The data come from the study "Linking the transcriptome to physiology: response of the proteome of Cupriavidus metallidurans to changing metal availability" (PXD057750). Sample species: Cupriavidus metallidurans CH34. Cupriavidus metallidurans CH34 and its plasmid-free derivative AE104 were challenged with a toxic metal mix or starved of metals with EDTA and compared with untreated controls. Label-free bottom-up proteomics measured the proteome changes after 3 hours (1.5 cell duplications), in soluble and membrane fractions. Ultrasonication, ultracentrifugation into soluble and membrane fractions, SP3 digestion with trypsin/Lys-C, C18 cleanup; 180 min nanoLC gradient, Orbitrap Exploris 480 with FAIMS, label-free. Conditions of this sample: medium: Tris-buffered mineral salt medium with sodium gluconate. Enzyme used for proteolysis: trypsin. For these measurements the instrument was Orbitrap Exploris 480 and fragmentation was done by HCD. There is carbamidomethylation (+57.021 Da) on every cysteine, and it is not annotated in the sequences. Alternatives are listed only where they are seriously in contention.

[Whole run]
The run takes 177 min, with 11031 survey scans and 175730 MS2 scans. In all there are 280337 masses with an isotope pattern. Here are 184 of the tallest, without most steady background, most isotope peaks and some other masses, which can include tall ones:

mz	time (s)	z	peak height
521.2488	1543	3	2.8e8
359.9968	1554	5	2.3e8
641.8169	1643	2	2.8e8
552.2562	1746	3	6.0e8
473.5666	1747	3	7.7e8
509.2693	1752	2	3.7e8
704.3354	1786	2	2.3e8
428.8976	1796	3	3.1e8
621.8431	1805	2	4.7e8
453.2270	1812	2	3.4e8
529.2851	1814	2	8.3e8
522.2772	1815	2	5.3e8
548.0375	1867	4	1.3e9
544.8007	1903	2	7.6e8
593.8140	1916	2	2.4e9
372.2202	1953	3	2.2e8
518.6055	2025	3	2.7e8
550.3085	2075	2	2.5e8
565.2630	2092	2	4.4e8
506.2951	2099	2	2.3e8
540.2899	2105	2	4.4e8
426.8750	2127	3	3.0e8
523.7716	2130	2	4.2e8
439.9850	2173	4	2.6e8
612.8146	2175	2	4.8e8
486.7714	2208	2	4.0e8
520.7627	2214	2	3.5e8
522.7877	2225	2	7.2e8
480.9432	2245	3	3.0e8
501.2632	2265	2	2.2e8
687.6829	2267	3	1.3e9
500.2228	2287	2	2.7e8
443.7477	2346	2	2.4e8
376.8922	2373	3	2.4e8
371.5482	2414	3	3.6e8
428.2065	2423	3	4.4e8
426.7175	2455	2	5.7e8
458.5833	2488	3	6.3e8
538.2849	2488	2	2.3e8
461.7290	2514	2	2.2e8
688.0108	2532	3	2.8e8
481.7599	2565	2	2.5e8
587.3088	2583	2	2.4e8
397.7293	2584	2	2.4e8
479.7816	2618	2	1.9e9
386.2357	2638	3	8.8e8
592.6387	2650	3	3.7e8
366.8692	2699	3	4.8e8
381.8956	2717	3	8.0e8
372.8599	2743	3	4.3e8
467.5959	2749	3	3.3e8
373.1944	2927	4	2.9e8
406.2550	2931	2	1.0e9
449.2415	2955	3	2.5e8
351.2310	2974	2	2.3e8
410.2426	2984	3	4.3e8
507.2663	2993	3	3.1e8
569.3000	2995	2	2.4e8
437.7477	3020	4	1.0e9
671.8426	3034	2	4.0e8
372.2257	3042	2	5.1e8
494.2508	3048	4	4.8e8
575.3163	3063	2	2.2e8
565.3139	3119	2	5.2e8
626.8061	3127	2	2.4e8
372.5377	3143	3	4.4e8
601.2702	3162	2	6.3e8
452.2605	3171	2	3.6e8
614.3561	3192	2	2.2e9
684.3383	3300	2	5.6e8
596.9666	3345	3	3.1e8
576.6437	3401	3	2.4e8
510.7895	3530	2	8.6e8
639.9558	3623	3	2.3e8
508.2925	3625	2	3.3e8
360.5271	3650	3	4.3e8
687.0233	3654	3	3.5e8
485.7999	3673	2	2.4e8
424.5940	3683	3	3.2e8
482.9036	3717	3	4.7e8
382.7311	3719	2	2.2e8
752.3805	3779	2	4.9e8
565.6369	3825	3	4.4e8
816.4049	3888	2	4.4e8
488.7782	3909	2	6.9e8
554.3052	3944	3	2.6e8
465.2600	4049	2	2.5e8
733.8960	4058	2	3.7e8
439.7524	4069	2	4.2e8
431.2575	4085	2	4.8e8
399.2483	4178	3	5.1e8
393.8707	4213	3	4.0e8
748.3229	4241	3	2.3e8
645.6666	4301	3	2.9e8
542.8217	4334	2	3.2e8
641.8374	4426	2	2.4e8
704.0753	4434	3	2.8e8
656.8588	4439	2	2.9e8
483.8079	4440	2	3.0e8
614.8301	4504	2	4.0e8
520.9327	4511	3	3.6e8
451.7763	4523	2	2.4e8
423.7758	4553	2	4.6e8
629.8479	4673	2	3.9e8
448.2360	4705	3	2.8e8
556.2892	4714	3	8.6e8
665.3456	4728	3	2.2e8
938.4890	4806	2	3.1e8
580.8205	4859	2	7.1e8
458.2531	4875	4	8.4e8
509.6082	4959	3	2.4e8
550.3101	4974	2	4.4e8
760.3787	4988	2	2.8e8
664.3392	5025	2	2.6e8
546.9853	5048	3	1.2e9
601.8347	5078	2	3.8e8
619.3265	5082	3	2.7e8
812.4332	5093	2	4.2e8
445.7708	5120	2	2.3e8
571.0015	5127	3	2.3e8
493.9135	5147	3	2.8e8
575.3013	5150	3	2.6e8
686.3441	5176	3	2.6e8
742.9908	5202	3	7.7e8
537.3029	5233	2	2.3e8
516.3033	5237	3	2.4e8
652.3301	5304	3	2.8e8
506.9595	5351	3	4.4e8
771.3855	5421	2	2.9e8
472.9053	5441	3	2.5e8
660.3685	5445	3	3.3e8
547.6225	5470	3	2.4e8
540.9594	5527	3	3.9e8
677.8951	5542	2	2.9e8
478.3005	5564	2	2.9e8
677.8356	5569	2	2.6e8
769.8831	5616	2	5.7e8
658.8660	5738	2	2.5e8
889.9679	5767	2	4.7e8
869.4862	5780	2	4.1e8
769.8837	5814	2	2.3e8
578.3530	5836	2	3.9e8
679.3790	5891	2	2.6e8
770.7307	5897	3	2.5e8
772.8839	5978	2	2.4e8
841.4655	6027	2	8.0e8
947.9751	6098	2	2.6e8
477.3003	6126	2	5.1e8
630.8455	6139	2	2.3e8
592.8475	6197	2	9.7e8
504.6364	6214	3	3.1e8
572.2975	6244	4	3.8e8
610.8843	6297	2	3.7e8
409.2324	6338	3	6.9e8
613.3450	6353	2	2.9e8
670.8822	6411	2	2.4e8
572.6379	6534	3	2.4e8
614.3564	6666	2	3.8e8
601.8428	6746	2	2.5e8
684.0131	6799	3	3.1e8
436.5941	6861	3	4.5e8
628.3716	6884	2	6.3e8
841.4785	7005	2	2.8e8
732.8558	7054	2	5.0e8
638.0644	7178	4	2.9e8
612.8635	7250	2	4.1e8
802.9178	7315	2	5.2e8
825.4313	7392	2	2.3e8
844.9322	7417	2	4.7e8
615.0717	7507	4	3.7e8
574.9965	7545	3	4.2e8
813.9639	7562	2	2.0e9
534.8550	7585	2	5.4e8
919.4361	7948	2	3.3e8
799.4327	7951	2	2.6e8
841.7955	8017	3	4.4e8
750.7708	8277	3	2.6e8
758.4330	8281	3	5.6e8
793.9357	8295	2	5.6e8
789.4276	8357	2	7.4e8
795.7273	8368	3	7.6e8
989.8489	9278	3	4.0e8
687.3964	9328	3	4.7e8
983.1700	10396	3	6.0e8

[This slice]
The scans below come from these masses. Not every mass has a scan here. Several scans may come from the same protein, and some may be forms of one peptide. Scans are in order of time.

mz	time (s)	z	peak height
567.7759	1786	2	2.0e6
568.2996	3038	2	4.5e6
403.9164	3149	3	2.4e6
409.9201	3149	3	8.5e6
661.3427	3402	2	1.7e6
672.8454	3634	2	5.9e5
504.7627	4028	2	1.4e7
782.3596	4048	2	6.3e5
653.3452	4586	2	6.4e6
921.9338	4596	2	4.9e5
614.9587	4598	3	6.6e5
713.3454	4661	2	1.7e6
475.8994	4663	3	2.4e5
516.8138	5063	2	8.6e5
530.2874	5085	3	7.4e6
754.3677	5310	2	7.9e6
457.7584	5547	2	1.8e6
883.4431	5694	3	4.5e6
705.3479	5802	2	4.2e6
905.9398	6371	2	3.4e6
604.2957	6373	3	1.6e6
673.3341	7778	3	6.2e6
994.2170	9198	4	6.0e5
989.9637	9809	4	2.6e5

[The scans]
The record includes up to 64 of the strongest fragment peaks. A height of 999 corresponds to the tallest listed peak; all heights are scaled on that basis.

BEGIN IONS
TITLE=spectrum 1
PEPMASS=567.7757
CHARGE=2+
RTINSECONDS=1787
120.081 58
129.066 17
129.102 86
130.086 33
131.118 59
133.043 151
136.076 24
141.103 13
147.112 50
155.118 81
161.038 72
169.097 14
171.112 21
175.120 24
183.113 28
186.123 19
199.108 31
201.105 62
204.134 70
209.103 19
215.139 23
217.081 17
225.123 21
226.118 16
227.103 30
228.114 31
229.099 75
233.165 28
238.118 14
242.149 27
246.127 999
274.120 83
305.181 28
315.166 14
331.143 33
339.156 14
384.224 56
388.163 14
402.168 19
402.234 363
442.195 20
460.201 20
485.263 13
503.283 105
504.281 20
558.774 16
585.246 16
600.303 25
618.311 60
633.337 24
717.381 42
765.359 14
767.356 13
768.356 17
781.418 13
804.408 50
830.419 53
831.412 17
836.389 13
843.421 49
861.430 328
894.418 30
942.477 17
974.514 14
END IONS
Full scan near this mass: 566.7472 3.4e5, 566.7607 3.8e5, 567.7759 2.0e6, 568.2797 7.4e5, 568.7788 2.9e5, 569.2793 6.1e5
Explained peaks:
y1 +K: 147.112
y2 +G: 204.134
y3 +T: 305.181
y4 +P: 402.234
y5 +T: 503.283
y6 +D: 618.311
y7 +V: 717.381
y8 +S: 804.408
y9 +G: 861.430
y10 +I: 974.514
b2 +CI: 274.120
b3 +G: 331.143
y1-H2O: 129.102
y1-NH3: 130.086
y2-H2O: 186.123
y4-H2O: 384.224
y6-H2O: 600.303
y9-H2O: 843.421
a1: 133.043
a2: 246.127
prec-H2O 2+: 558.774
int(IG): 171.112
int(TP): 199.108
int(DT): 217.081
Peptide: CIGSVDTPTGK
Certainty: 0.99
From: Amidophosphoribosyltransferase (purF, Q1LKI9)

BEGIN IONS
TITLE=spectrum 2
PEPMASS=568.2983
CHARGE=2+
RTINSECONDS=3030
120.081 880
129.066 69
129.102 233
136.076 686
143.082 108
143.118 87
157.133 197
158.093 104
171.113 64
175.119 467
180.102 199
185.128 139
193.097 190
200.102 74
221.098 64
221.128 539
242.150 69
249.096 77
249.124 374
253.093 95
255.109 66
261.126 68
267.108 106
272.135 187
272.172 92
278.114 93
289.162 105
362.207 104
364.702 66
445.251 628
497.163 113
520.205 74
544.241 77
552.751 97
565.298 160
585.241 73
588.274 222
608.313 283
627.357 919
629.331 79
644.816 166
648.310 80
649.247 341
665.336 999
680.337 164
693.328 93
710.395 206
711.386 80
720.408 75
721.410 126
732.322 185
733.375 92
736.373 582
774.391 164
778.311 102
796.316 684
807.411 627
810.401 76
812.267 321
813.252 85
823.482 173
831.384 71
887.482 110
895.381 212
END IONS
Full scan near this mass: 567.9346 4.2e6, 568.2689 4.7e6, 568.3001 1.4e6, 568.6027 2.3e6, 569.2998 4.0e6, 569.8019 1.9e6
Explained peaks:
y1 +R: 175.119
y6: 627.357
y7 +M(+15.99): 774.391
y8 +I: 887.482
b2 +TF: 249.124
b3 +I: 362.207
y1-NH3: 158.093
y7-CH4SO: 710.395
y8-CH4SO: 823.482
a2: 221.128
immonium F: 120.081
Peptide: TFIM(+15.99)PGQAVR
Certainty: 0.40
Alternative assignments: other (0.60)
From: Amidophosphoribosyltransferase (purF, Q1LKI9), if the peptide is right

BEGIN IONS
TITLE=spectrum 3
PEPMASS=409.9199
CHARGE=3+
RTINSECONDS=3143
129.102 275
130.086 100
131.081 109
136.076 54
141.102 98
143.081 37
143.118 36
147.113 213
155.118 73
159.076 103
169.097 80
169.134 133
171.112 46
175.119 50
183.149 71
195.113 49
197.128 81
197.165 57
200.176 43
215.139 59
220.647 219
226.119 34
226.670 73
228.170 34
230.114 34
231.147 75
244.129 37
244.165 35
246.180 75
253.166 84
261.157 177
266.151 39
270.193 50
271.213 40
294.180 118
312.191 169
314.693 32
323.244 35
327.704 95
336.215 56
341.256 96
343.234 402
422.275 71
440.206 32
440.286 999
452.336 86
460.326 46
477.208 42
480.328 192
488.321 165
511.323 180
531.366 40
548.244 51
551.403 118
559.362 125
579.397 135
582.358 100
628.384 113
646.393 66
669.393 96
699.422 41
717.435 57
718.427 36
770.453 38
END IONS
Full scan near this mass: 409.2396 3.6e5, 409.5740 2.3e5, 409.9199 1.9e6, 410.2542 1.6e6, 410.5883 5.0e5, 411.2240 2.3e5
Explained peaks:
y1 +K: 147.113
y2 +V: 246.180
y3 +P: 343.234
y4 +P: 440.286
y4 2+: 220.647
y5 +A: 511.323
y6 +A: 582.358
y7 +S: 669.393
b2 +KV: 228.170
b3 +I: 341.256
b4 +F: 488.321
b5 +A: 559.362
b6 +S: 646.393
b7 +A: 717.435
y1-H2O: 129.102
y1-NH3: 130.086
y4-H2O: 422.275
b3-H2O: 323.244
b6-H2O: 628.384
b6-H2O 2+: 314.693
b7-H2O: 699.422
b8-H2O: 770.453
a2: 200.176
a4: 460.326
a5: 531.366
int(AS-CO): 131.081
int(AP-CO): 141.102
int(AA): 143.081
int(AS): 159.076
int(AP): 169.097
int(PV-CO): 169.134
int(PP): 195.113
int(PV): 197.128
int(ASA): 230.114
int(APP): 266.151
int(PPV): 294.180
Peptide: KVIFASAAPPVK
Certainty: 0.99
From: Amidophosphoribosyltransferase (purF, Q1LKI9)

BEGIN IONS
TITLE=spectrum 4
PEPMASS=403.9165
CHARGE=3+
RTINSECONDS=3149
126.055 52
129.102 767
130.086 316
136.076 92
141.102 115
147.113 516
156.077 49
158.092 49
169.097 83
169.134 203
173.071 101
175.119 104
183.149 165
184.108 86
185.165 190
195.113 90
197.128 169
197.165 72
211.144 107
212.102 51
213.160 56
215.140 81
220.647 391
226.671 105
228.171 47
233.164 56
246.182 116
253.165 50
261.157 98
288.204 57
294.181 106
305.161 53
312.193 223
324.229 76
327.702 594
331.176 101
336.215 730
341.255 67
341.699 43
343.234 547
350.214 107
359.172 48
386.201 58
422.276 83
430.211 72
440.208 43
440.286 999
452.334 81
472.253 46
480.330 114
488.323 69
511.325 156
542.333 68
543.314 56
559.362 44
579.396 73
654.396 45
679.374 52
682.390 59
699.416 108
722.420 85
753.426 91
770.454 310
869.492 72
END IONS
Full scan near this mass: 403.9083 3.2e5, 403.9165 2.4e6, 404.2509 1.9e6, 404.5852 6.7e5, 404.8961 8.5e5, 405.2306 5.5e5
Compared with scan 3, the neutral mass is about 18.01 Da lighter. Recurring here: that scan's b4, b5, y1, y2, y3, y4, y4 2+ and y5. Shifted by that mass: scan 3's b7 to 699.416.
Explained peaks:
y1 +K: 147.113
y2 +V: 246.182
y3 +P: 343.234
y4 +P: 440.286
y4 2+: 220.647
y5 +A: 511.325
y8 +AS(-18.01)A: 722.420
y9 +F: 869.492
b2 +KV: 228.171
b3 +I: 341.255
b4 +F: 488.323
b5 +A: 559.362
b7 +S(-18.01)A: 699.416
b7 2+: 350.214
b8 +A: 770.454
y1-H2O: 129.102
y1-NH3: 130.086
y4-H2O: 422.276
b2-NH3: 211.144
b3-NH3: 324.229
b5-NH3: 542.333
b7-NH3: 682.390
b7-NH3 2+: 341.699
b8-NH3: 753.426
int(AP-CO): 141.102
int(AP): 169.097
int(PV-CO): 169.134
int(VI-CO): 185.165
int(PP): 195.113
int(PV): 197.128
int(AS(-18.01)A): 212.102
int(VI): 213.160
int(PPV): 294.181
int(FAS(-18.01)A): 359.172
Peptide: KVIFAS(-18.01)AAPPVK
Certainty: 0.90
From: Amidophosphoribosyltransferase (purF, Q1LKI9)

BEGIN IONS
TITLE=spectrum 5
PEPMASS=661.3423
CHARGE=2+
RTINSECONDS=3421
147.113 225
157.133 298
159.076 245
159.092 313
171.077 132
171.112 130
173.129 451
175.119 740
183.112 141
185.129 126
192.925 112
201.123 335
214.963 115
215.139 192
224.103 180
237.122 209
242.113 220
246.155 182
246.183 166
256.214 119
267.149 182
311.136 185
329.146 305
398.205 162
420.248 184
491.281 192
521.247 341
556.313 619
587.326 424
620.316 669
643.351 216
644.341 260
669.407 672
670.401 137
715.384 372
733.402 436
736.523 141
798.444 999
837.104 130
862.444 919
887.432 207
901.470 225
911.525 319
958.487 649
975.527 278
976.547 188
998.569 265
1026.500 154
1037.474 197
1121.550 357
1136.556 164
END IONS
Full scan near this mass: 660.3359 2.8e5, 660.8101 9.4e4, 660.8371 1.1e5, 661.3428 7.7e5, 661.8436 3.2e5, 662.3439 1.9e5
Explained peaks:
y1 +R: 175.119
y2 +A: 246.155
y4 +QM(+15.99): 521.247
y5 +V: 620.316
y6 +I: 733.402
y7 +E: 862.444
y8 +L: 975.527
b2 +GT: 159.076
y6-CH4SO: 669.407
y7-CH4SO: 798.444
y8-CH4SO: 911.525
b3-H2O: 242.113
b4-H2O: 329.146
Peptide: GTTSLEIVQM(+15.99)AR
Certainty: 0.99
From: Amidophosphoribosyltransferase (purF, Q1LKI9)

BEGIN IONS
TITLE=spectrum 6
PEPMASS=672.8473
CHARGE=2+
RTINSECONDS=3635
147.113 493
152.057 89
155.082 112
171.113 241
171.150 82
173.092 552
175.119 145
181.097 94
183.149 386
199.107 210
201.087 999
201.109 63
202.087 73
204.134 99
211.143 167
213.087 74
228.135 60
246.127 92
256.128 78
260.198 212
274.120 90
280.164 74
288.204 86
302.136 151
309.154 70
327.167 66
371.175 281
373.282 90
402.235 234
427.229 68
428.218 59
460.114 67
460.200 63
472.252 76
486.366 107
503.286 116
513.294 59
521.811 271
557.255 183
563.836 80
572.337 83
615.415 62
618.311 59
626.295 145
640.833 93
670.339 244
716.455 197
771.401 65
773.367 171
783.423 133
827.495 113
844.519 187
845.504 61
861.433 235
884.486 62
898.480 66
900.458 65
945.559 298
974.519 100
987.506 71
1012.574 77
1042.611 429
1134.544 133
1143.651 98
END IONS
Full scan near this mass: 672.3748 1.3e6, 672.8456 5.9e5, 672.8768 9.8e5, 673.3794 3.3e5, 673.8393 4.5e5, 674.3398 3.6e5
Relative to scan 1, the neutral mass is about 210.14 Da heavier. Recurring here: scan 1's y1, y2, y4, y5, y6, y9 and y10.
Explained peaks:
y1 +K: 147.113
y2 +G: 204.134
y4 +PT: 402.235
y5 +T: 503.286
y6 +D: 618.311
y9 +GSV: 861.433
y10 +I: 974.519
y11 +C: 1134.544
b2 +PL: 211.143
b3 +C: 371.175
a2: 183.149
int(PTG): 256.128
int(SVD): 302.136
Peptide: PLCIGSVDTPTGK
Certainty: 0.99
From: Amidophosphoribosyltransferase (purF, Q1LKI9)

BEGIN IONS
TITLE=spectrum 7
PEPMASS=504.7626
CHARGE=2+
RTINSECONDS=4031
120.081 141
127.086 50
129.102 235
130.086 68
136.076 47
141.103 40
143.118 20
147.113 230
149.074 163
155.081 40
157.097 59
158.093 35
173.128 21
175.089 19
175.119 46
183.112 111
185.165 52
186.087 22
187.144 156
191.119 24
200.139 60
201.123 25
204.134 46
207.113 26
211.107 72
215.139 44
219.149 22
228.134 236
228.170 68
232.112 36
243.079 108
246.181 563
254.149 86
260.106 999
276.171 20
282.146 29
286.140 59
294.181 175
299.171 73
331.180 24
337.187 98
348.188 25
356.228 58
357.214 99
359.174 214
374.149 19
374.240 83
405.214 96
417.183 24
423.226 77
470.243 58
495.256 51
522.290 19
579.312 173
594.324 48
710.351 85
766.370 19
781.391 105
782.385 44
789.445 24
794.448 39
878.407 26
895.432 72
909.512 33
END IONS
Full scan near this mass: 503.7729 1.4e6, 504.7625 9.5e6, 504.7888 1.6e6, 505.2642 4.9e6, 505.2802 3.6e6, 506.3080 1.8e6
Explained peaks:
y1 +K: 147.113
y2 +F: 294.181
y3 +E: 423.226
y4 +V: 522.290
y5 +G: 579.312
y6 +M: 710.351
y7 +A: 781.391
y8 +N: 895.432
b2 +LN: 228.134
b3 +A: 299.171
y1-H2O: 129.102
y1-NH3: 130.086
y2-H2O: 276.171
y3-H2O: 405.214
y8-NH3: 878.407
b2-NH3: 211.107
b3-NH3: 282.146
a2: 200.139
int(AMG): 260.106
int(GVE): 286.140
int(AMGV): 359.174
int(NAMG): 374.149
int(MGVE): 417.183
immonium F: 120.081
Peptide: LNAMGVEFK
Certainty: 0.99
From: Amidophosphoribosyltransferase (purF, Q1LKI9)

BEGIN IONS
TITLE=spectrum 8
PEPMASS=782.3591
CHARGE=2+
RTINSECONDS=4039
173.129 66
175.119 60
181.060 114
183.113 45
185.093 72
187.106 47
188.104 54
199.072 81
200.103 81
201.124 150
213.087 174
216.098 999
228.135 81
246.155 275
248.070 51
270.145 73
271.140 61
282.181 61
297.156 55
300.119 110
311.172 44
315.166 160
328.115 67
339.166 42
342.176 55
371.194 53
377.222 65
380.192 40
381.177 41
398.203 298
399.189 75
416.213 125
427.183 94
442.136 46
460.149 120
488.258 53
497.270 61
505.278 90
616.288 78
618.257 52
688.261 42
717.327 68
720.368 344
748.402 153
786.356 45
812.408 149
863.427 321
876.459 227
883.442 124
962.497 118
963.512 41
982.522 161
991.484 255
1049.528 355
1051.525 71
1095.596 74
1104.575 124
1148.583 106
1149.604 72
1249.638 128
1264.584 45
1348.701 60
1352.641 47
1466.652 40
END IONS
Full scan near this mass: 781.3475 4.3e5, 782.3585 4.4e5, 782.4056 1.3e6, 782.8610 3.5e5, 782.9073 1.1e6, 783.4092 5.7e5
Explained peaks:
y1 +R: 175.119
y2 +A: 246.155
y6: 720.368
y8 +GV: 876.459
y9 +D: 991.484
y10 +I: 1104.575
y13 +DSC: 1466.652
b2 +PD: 213.087
b3 +S: 300.119
b4 +C: 460.149
b6 +ID: 688.261
b4-H2O: 442.136
a2: 185.093
Peptide: PDSCIDGVPVYDAR
Certainty: 0.99
From: Amidophosphoribosyltransferase (purF, Q1LKI9)

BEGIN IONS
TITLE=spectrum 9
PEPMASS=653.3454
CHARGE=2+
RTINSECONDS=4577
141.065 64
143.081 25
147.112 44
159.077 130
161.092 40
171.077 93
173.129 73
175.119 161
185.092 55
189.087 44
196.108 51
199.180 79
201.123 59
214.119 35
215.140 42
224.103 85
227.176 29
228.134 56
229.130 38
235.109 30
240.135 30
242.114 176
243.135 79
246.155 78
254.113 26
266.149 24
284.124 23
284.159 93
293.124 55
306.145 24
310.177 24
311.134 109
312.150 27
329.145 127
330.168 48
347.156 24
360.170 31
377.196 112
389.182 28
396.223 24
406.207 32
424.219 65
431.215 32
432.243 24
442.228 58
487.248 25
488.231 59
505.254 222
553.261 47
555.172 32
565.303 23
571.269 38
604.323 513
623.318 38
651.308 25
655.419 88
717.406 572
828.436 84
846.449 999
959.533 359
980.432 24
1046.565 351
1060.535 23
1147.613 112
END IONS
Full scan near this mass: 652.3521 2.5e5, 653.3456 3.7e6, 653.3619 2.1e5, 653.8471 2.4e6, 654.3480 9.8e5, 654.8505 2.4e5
Relative to scan 5, this peptide measures about 15.99 Da lighter. Shared peaks include that scan's b2, y1 and y2. Shifted by that mass: that scan's y4 to 505.254, y5 to 604.323, y6 to 717.406, y7 to 846.449, y8 to 959.533.
Explained peaks:
y1 +R: 175.119
y2 +A: 246.155
y3 +M: 377.196
y4 +Q: 505.254
y5 +V: 604.323
y6 +I: 717.406
y7 +E: 846.449
y8 +L: 959.533
y9 +S: 1046.565
y10 +T: 1147.613
b2 +GT: 159.077
b4 +TS: 347.156
b10: 1060.535
y2-NH3: 229.130
y3-NH3: 360.170
y4-NH3: 488.231
y7-H2O: 828.436
y10-H2O 2+: 565.303
b2-H2O: 141.065
b3-H2O: 242.114
b4-H2O: 329.145
b5-H2O: 442.228
b6-H2O: 571.269
int(TS-CO): 161.092
int(TS-H2O): 171.077
int(SL-CO): 173.129
int(TS): 189.087
int(SL): 201.123
int(LE-CO): 215.140
int(VQ): 228.134
int(LE): 243.135
int(SLE): 330.168
int(TSLE): 431.215
Peptide: GTTSLEIVQMAR
Certainty: 0.99
From: Amidophosphoribosyltransferase (purF, Q1LKI9)

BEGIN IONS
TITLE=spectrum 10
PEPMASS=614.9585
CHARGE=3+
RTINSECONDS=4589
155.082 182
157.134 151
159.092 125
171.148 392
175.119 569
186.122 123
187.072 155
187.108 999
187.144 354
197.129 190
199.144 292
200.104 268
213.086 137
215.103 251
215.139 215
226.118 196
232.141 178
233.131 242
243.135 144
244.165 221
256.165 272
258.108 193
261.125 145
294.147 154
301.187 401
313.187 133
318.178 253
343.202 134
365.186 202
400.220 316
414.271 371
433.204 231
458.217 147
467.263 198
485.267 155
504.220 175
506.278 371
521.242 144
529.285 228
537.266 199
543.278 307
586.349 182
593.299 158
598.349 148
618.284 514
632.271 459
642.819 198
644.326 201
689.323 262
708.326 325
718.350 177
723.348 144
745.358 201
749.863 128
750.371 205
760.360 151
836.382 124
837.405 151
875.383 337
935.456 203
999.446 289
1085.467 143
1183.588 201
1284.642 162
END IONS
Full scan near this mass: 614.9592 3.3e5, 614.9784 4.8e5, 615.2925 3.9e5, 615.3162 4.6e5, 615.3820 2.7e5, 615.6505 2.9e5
Explained peaks:
y2 +M(+15.99)K: 294.147
y3 +A: 365.186
y5 +VE: 593.299
y6 +D: 708.326
y7 +Q: 836.382
y8 +Y: 999.446
b2 +M(+15.99)I: 261.125
b5 +GAD: 504.220
b6 +Q: 632.271
b7 +L: 745.358
y3-CH4SO: 301.187
y6-CH4SO: 644.326
b2-CH4SO: 197.129
a2: 233.131
Peptide: M(+15.99)IGADQLVYQDVEAM(+15.99)K
Certainty: 0.99
From: Amidophosphoribosyltransferase (purF, Q1LKI9)

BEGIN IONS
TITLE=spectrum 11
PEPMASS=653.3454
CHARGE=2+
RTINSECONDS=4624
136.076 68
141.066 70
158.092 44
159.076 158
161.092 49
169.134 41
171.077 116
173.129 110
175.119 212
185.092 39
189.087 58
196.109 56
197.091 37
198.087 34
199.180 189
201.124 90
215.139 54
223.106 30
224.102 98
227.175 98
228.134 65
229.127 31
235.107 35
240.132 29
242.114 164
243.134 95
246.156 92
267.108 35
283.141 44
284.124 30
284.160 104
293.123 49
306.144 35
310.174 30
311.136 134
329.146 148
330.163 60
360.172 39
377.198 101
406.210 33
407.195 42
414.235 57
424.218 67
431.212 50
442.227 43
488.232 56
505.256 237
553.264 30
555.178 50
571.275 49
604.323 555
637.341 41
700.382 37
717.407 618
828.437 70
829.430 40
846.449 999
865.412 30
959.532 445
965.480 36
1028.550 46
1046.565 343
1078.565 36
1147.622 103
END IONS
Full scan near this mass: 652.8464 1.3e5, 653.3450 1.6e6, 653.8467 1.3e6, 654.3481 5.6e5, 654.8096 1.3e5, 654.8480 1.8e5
Same precursor as scan 9. Recurring here: that scan's y3, y4, y5, y6, y7, y8, y9 and y10.
Explained peaks:
y1 +R: 175.119
y2 +A: 246.156
y3 +M: 377.198
y4 +Q: 505.256
y5 +V: 604.323
y6 +I: 717.407
y7 +E: 846.449
y8 +L: 959.532
y9 +S: 1046.565
y10 +T: 1147.622
b2 +GT: 159.076
y1-NH3: 158.092
y2-NH3: 229.127
y3-NH3: 360.172
y4-NH3: 488.232
y6-NH3: 700.382
y7-H2O: 828.437
y7-NH3: 829.430
y9-H2O: 1028.550
b2-H2O: 141.066
b3-H2O: 242.114
b4-H2O: 329.146
b5-H2O: 442.227
b6-H2O: 571.275
int(TS-CO): 161.092
int(TS-H2O): 171.077
int(SL-CO): 173.129
int(TS): 189.087
int(SL): 201.124
int(LE-CO): 215.139
int(VQ): 228.134
int(LE): 243.134
int(SLE): 330.163
int(TSLE): 431.212
Peptide: GTTSLEIVQMAR
Certainty: 0.99
From: Amidophosphoribosyltransferase (purF, Q1LKI9)

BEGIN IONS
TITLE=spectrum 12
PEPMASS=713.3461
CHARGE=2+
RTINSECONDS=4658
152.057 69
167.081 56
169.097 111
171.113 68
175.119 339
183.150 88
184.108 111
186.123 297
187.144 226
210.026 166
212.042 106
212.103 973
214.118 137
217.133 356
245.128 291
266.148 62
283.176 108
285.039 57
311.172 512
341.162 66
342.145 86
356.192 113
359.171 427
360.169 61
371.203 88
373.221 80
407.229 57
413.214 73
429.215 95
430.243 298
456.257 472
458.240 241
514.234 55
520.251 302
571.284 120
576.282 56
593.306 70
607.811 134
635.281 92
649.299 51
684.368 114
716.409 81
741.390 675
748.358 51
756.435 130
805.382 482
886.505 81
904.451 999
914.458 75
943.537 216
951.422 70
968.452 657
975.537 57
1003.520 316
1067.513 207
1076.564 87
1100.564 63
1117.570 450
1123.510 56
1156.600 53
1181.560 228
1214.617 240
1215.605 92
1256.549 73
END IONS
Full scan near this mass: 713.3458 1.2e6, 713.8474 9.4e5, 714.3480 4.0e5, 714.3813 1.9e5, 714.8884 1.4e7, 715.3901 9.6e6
Explained peaks:
y1 +R: 175.119
y3 +PT: 373.221
y4 +M(+15.99): 520.251
y5 +D: 635.281
y6 +I: 748.358
y7 +G: 805.382
y8 +Y: 968.452
y9 +V: 1067.513
y10 +N: 1181.560
b2 +FP: 245.128
b3 +N: 359.171
b4 +V: 458.240
y3-NH3: 356.192
y4-CH4SO: 456.257
y5-CH4SO: 571.284
y6-CH4SO: 684.368
y7-CH4SO: 741.390
y8-CH4SO: 904.451
y8-NH3: 951.422
y9-CH4SO: 1003.520
y11-CH4SO: 1214.617
b3-H2O: 341.162
b3-NH3: 342.145
a2: 217.133
a4: 430.243
int(PNV): 311.172
Peptide: FPNVYGIDM(+15.99)PTR
Certainty: 0.99
From: Amidophosphoribosyltransferase (purF, Q1LKI9)

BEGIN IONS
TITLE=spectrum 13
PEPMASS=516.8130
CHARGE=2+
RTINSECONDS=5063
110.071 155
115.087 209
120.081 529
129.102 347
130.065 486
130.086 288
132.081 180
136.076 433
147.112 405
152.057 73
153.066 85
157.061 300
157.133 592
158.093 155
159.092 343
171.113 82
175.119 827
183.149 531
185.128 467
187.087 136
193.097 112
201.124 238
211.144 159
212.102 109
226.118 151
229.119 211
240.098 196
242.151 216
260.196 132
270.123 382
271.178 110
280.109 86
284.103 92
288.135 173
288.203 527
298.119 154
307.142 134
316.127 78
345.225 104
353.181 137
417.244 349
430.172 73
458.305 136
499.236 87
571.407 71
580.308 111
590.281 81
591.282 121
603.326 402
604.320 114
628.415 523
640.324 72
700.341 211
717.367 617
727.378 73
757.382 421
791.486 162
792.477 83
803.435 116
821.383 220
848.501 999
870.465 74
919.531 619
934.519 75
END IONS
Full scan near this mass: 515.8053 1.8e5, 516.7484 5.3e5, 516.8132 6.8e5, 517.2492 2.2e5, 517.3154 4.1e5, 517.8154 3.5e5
Explained peaks:
y1 +R: 175.119
y3 +AV: 345.225
y4 +L: 458.305
y6 +GL: 628.415
y7 +Y: 791.486
y8 +G: 848.501
y9 +A: 919.531
b2 +IA: 185.128
b3 +G: 242.151
y1-NH3: 158.093
a2: 157.133
immonium Y: 136.076
Peptide: IAGYGLLAVR
Certainty: 0.99
From: Amidophosphoribosyltransferase (purF, Q1LKI9)

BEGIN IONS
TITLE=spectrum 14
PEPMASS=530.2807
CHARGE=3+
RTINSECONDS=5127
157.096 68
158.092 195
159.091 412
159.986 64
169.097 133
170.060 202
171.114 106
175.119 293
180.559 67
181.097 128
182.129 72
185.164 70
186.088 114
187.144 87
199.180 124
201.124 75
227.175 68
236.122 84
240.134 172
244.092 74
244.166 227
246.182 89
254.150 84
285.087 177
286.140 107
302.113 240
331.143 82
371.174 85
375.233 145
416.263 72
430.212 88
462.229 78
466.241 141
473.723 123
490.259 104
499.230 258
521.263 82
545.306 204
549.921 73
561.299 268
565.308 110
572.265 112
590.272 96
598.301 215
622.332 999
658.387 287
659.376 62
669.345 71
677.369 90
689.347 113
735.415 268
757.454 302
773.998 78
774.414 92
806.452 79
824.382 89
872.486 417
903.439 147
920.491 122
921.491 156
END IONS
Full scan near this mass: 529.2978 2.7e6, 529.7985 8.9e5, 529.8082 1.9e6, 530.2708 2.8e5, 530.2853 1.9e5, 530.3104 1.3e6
Explained peaks:
y1 +R: 175.119
y3 +QY: 466.241
y4 +V: 565.308
y5 +G: 622.332
y6 +L: 735.415
y7 +A: 806.452
y8 +N: 920.491
b2 +PA: 169.097
b3 +A: 240.134
b4 +M: 371.174
b5 +Q: 499.230
b6 +V: 598.301
b7 +A: 669.345
y1-NH3: 158.092
int(AMQ): 331.143
int(AMQV): 430.212
Peptide: PAAMQVANALGVQYR
Certainty: 0.99
From: Amidophosphoribosyltransferase (purF, Q1LKI9)

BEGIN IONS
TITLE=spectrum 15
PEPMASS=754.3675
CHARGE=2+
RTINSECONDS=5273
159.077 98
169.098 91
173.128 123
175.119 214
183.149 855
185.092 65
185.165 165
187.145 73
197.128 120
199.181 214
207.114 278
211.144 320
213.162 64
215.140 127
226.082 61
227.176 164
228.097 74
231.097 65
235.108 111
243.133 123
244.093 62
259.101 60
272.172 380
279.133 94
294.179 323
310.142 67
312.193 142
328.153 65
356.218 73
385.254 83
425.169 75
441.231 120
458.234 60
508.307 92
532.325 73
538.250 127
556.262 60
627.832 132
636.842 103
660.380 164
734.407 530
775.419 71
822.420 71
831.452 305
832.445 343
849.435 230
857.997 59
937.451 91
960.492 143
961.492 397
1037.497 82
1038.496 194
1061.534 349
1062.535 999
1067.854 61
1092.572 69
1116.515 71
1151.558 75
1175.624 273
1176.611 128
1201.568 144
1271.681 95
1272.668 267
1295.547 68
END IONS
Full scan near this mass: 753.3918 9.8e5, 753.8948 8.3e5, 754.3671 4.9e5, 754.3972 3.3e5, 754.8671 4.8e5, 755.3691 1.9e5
Explained peaks:
y2 +FK: 294.179
y4 +TI: 508.307
y6 +PE: 734.407
y7 +D: 849.435
b2 +AS: 159.077
b3-H2O: 228.097
Peptide: ASSGNELDPETIFK
Certainty: 0.90
From: Amidophosphoribosyltransferase (purF, Q1LKI9)
Probably co-isolated: YAPLTEGNQFLPR (2+), giving y1 175.119, b2 235.108, y2 272.172, y3 385.254, y4 532.325, y5 660.380, y8 960.492, y9 1061.534

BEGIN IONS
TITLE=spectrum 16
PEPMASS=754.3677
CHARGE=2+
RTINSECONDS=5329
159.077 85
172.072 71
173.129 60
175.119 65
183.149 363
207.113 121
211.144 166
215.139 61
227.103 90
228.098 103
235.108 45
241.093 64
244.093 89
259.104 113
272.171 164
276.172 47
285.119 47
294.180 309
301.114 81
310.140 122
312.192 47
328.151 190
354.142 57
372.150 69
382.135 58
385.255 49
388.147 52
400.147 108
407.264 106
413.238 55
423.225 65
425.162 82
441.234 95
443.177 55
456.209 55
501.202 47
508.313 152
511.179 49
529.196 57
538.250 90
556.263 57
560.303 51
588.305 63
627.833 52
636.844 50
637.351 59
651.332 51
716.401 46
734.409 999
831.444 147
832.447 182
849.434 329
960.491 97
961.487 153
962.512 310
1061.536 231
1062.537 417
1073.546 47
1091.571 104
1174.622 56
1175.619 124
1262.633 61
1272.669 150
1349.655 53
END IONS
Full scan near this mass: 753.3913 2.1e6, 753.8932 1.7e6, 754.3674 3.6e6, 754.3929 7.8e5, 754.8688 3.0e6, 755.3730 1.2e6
Same precursor as scan 15. Shared peaks include that scan's b2, y2, y4, y6 and y7.
Explained peaks:
y2 +FK: 294.180
y3 +I: 407.264
y4 +T: 508.313
y5 +E: 637.351
y6 +P: 734.409
y7 +D: 849.434
y8 +L: 962.512
y9 +E: 1091.571
y11 +GN: 1262.633
y12 +S: 1349.655
b2 +AS: 159.077
y2-H2O: 276.172
y6-H2O: 716.401
y9-H2O: 1073.546
b3-H2O: 228.098
b4-H2O: 285.119
b5-NH3: 400.147
b6-NH3: 529.196
int(SGN-H2O): 241.093
int(SGN): 259.104
int(GNE): 301.114
int(PET-H2O): 310.140
int(PET): 328.151
int(SGNE): 388.147
int(PETI): 441.234
int(DPET): 443.177
int(PETIF): 588.305
Peptide: ASSGNELDPETIFK
Certainty: 0.99
From: Amidophosphoribosyltransferase (purF, Q1LKI9)
Probably co-isolated: YAPLTEGNQFLPR (2+), giving y1 175.119, b2 235.108, y2 272.171, y3 385.255, y7 831.444, y8 960.491, y9 1061.536, y10 1174.622

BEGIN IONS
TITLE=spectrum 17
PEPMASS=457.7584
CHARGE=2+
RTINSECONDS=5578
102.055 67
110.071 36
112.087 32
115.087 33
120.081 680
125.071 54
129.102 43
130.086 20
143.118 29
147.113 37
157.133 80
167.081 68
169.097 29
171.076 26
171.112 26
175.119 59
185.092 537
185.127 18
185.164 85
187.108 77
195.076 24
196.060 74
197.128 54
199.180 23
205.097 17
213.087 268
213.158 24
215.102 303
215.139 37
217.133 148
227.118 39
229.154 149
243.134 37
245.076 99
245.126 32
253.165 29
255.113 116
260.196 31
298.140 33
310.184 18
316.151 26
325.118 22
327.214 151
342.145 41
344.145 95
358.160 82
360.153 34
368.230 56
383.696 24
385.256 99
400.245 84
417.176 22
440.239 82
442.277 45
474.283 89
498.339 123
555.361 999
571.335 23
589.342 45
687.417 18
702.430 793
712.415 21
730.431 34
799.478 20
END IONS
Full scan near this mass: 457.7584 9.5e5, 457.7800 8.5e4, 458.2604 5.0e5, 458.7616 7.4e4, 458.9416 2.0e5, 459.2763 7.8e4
Explained peaks:
y2 +PL: 229.154
y3 +R: 385.256
y4 +I: 498.339
y5 +G: 555.361
y6 +F: 702.430
y7 +P: 799.478
y7 2+: 400.245
b2 +DP: 213.087
b3 +F: 360.153
b4 +G: 417.176
y3-NH3: 368.230
b2-H2O: 195.076
b3-H2O: 342.145
b7-NH3 2+: 383.696
a2: 185.092
int(GI-CO): 143.118
int(GI): 171.112
int(FG): 205.097
int(PF-CO): 217.133
int(PF): 245.126
int(GIR): 327.214
int(FGIR): 474.283
int(PFGIR): 571.335
immonium R-NH3: 112.087
immonium F: 120.081
Peptide: DPFGIRPL
Certainty: 0.99
From: Amidophosphoribosyltransferase (purF, Q1LKI9)

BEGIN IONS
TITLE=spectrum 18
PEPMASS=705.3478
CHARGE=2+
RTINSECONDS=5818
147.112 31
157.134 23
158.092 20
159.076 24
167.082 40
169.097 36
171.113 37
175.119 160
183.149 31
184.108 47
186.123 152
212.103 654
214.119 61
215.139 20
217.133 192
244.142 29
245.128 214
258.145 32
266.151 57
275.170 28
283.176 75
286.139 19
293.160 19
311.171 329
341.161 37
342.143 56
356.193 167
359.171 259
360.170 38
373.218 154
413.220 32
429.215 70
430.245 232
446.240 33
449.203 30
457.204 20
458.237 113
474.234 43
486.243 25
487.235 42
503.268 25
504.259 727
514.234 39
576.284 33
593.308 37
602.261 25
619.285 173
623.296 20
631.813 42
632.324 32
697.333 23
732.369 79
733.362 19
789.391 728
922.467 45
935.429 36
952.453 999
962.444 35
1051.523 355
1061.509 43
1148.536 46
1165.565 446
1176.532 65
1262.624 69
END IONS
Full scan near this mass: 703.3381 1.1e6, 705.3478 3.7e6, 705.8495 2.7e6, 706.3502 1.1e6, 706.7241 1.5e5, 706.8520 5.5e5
Relative to scan 12, this peptide measures about 16.00 Da lighter. The peaks in common include that scan's b2, b3, b4, y1 and y3. Shifted by that mass: that scan's y4 to 504.259, y5 to 619.285, y6 to 732.369, y7 to 789.391, y8 to 952.453.
Explained peaks:
y1 +R: 175.119
y3 +PT: 373.218
y4 +M: 504.259
y5 +D: 619.285
y6 +I: 732.369
y7 +G: 789.391
y8 +Y: 952.453
y9 +V: 1051.523
y10 +N: 1165.565
y11 +P: 1262.624
y11 2+: 631.813
b2 +FP: 245.128
b3 +N: 359.171
b4 +V: 458.237
y1-NH3: 158.092
y3-NH3: 356.193
y4-H2O: 486.243
y4-NH3: 487.235
y5-NH3: 602.261
y8-NH3: 935.429
y10-NH3: 1148.536
y11-NH3 2+: 623.296
b3-H2O: 341.161
b3-NH3: 342.143
a2: 217.133
a4: 430.245
int(GI): 171.113
int(PN-CO): 184.108
int(NV-CO): 186.123
int(PN): 212.103
int(NV): 214.119
int(GID): 286.139
int(PNV): 311.171
int(YGID): 449.203
int(PNVY): 474.234
Peptide: FPNVYGIDMPTR
Certainty: 0.99
From: Amidophosphoribosyltransferase (purF, Q1LKI9)

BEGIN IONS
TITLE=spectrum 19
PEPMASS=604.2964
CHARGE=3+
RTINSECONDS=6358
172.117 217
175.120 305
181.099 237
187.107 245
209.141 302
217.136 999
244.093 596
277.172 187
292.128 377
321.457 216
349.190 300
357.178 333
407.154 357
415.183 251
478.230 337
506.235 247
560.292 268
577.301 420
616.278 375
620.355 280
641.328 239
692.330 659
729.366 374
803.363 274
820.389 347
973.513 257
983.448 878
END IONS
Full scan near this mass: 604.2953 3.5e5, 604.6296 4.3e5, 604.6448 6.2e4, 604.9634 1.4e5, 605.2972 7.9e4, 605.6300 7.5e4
Explained peaks:
y3 +AMK: 349.190
y4 +E: 478.230
y5 +V: 577.301
y6 +D: 692.330
y7 +Q: 820.389
y8 +Y: 983.448
b6: 616.278
b7 +L: 729.366
y7-NH3: 803.363
a2: 217.136
int(DQ): 244.093
int(YQ): 292.128
int(DQL): 357.178
int(YQD): 407.154
int(DVEA): 415.183
Peptide: MIGADQLVYQDVEAMK
Certainty: 0.99
From: Amidophosphoribosyltransferase (purF, Q1LKI9)

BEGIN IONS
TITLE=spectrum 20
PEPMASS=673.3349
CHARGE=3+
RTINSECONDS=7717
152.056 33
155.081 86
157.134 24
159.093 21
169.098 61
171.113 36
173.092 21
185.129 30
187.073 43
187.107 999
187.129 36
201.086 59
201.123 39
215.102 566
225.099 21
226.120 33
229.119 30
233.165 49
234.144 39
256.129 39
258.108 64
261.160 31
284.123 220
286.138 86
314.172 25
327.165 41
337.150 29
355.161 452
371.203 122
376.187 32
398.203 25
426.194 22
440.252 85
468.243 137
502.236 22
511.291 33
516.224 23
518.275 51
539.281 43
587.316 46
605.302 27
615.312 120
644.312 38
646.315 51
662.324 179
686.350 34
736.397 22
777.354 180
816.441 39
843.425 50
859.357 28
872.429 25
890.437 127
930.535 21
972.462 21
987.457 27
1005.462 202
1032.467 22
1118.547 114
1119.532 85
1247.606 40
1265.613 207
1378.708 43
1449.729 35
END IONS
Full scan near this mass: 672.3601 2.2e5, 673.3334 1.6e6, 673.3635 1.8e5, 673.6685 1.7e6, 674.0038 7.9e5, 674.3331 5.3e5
Explained peaks:
y2 +SK: 234.144
y3 +H: 371.203
y4 +F: 518.275
y5 +S: 605.302
y6 +G: 662.324
y7 +D: 777.354
y8 +L: 890.437
y9 +D: 1005.462
y10 +I: 1118.547
y11 +F: 1265.613
y12 +I: 1378.708
y13 +A: 1449.729
b2 +DV: 215.102
b3 +A: 286.138
y6-H2O: 644.312
y8-H2O: 872.429
y9-H2O: 987.457
y11-H2O: 1247.606
a2: 187.107
int(PG): 155.081
int(AI-CO): 157.134
int(AP): 169.098
int(VA): 171.113
int(EA-CO): 173.092
int(AI): 185.129
int(GE): 187.073
int(EA): 201.086
int(ID-CO): 201.123
int(HS): 225.099
int(APG): 226.120
int(ID): 229.119
int(IF-CO): 233.165
int(GEA): 258.108
int(IF): 261.160
int(PGE): 284.123
int(EAI): 314.172
int(APGE): 355.161
int(FID): 376.187
int(PGEAI): 468.243
int(PGEAIF): 615.312
Peptide: DVAPGEAIFIDLDGSFHSK
Certainty: 0.99
From: Amidophosphoribosyltransferase (purF, Q1LKI9)

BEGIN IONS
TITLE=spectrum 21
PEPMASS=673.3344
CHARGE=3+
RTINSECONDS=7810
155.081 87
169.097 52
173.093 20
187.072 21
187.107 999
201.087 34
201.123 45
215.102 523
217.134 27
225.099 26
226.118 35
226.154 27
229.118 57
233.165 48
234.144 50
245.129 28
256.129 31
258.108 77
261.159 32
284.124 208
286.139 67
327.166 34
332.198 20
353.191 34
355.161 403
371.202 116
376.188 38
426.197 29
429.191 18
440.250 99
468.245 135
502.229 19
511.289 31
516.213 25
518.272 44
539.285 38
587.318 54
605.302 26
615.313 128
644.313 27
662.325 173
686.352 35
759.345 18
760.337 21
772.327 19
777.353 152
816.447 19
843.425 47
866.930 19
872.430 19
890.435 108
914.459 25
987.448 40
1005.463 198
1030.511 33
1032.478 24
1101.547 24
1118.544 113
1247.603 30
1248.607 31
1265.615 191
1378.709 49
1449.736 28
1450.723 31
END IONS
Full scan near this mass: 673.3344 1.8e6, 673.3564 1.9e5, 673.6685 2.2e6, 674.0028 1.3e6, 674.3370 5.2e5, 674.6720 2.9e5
Same precursor as scan 20, but 2 min later. Recurring here: scan 20's y6, y7, y8, y9, y10, y11, y12 and y13.
Explained peaks:
y2 +SK: 234.144
y3 +H: 371.202
y4 +F: 518.272
y5 +S: 605.302
y6 +G: 662.325
y7 +D: 777.353
y8 +L: 890.435
y9 +D: 1005.463
y10 +I: 1118.544
y11 +F: 1265.615
y12 +I: 1378.709
y13 +A: 1449.736
y16 2+ +PGE: 866.930
b2 +DV: 215.102
b3 +A: 286.139
y3-H2O: 353.191
y6-H2O: 644.313
y7-H2O: 759.345
y8-H2O: 872.430
y9-H2O: 987.448
y11-H2O: 1247.603
a2: 187.107
int(PG): 155.081
int(AP): 169.097
int(EA-CO): 173.093
int(GE): 187.072
int(EA): 201.087
int(ID-CO): 201.123
int(HS): 225.099
int(APG): 226.118
int(ID): 229.118
int(IF-CO): 233.165
int(GEA): 258.108
int(IF): 261.159
int(PGE): 284.124
int(AIF): 332.198
int(APGE): 355.161
int(FID): 376.188
int(GSFH): 429.191
int(PGEAI): 468.245
int(PGEAIF): 615.313
y11-H2O isotope: 1248.607
Peptide: DVAPGEAIFIDLDGSFHSK
Certainty: 0.99
From: Amidophosphoribosyltransferase (purF, Q1LKI9)

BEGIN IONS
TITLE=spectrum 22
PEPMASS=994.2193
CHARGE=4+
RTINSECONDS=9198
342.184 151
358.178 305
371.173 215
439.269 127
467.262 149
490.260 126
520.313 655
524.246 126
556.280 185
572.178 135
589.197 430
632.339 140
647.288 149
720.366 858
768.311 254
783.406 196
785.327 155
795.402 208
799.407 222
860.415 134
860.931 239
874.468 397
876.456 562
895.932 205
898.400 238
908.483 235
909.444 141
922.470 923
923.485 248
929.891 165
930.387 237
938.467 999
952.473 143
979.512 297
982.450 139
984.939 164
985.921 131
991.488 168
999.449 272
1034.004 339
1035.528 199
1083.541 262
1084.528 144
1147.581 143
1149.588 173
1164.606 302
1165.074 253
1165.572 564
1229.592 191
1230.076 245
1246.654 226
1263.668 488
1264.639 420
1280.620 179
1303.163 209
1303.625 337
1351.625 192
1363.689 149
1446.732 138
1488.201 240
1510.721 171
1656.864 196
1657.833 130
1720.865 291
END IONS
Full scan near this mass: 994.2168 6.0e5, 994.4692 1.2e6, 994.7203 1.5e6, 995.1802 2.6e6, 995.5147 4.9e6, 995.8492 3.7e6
Relative to scan 8, this peptide measures about 2410.14 Da heavier. The peaks in common include that scan's y6, y8 and y9.
Explained peaks:
y4: 524.246
y6 +PV: 720.366
y8 +GV: 876.456
y9 +D: 991.488
y12 +SCI: 1351.625
y15 2+ +RPD: 860.415
y16 2+ +A: 895.932
y17 2+ +L: 952.473
y18 2+ +Y: 1034.004
y19 2+ +V: 1083.541
y20 2+ +Y: 1165.074
y21 2+ +E: 1229.592
y25 2+: 1488.201
b5: 589.197
b7 +PV: 785.327
b8 +L: 898.400
b9 +T: 999.449
b5-NH3: 572.178
b7-NH3: 768.311
b22-NH3 2+: 1303.625
int(PCI): 371.173
int(PCIFE): 647.288
y20 2+ isotope: 1165.572
Peptide: QCADNPVLTPCIFEYVYLARPDSCIDGVPVYDAR
Certainty: 0.90
From: Amidophosphoribosyltransferase (purF, Q1LKI9)
Probably co-isolated: GAGPALNDVLAGQVPIMVDNLPSSM(+15.99)PYIK (3+), giving b6 467.262, y4 520.313, b9 795.402, b10 908.483, y8 938.467, b13 1164.606, b14 1263.668, y11 1280.620, y13 1510.721, y15 1720.865

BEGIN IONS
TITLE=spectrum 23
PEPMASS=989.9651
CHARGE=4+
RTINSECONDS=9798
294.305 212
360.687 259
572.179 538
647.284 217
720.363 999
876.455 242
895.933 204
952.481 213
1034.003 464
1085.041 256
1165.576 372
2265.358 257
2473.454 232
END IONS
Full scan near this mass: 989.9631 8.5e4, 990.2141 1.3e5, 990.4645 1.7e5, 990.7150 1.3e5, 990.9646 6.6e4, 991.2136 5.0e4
Against scan 22, the neutral mass is about 17.02 Da lighter. The peaks in common include that scan's y6, y8, y16 2+, y17 2+ and y18 2+. Shifted by that mass: that scan's b5 to 572.179.
Explained peaks:
y6: 720.363
y6 2+: 360.687
y8 +GV: 876.455
y16 2+: 895.933
y17 2+ +L: 952.481
y18 2+ +Y: 1034.003
b5: 572.179
int(PCIFE): 647.284
Peptide: (-17.03)-QCADNPVLTPCIFEYVYLARPDSCIDGVPVYDAR
Certainty: 0.60
Alternative assignments: other (0.40)
From: Amidophosphoribosyltransferase (purF, Q1LKI9), if the peptide is right

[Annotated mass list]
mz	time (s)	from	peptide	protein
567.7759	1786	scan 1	CIGSVDTPTGK	purF
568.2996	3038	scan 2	TFIM(+15.99)PGQAVR (only a guess)	purF, if the peptide is right
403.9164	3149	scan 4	KVIFAS(-18.01)AAPPVK	purF
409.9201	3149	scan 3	KVIFASAAPPVK	purF
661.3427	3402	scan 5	GTTSLEIVQM(+15.99)AR	purF
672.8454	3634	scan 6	PLCIGSVDTPTGK	purF
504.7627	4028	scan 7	LNAMGVEFK	purF
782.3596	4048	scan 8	PDSCIDGVPVYDAR	purF
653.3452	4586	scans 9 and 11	GTTSLEIVQMAR	purF
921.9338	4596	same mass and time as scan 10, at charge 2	M(+15.99)IGADQLVYQDVEAM(+15.99)K	purF
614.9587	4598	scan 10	M(+15.99)IGADQLVYQDVEAM(+15.99)K	purF
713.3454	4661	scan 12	FPNVYGIDM(+15.99)PTR	purF
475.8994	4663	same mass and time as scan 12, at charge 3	FPNVYGIDM(+15.99)PTR	purF
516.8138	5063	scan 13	IAGYGLLAVR	purF
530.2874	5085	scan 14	PAAMQVANALGVQYR	purF
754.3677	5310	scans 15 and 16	ASSGNELDPETIFK	purF
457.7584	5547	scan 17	DPFGIRPL	purF
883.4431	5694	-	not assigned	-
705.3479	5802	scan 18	FPNVYGIDMPTR	purF
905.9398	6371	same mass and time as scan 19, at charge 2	MIGADQLVYQDVEAMK	purF
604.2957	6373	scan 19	MIGADQLVYQDVEAMK	purF
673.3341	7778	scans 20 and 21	DVAPGEAIFIDLDGSFHSK	purF
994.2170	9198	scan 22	QCADNPVLTPCIFEYVYLARPDSCIDGVPVYDAR	purF
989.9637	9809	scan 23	(-17.03)-QCADNPVLTPCIFEYVYLARPDSCIDGVPVYDAR (uncertain)	purF, if the peptide is right

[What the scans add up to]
- Scans 1, 3, 4, 5, 6, 7, 8, 9, 10, 11, 12, 13, 14, 15, 16, 17, 18, 19, 20, 21 and 22: 14 peptides of Amidophosphoribosyltransferase (purF, Q1LKI9). These scans cover residues 143-156, 175-203, 224-276, 308-322, 351-359, 373-384, 390-413 and 429-444 of its 510 residues. Scans 2 and 23 may belong here too.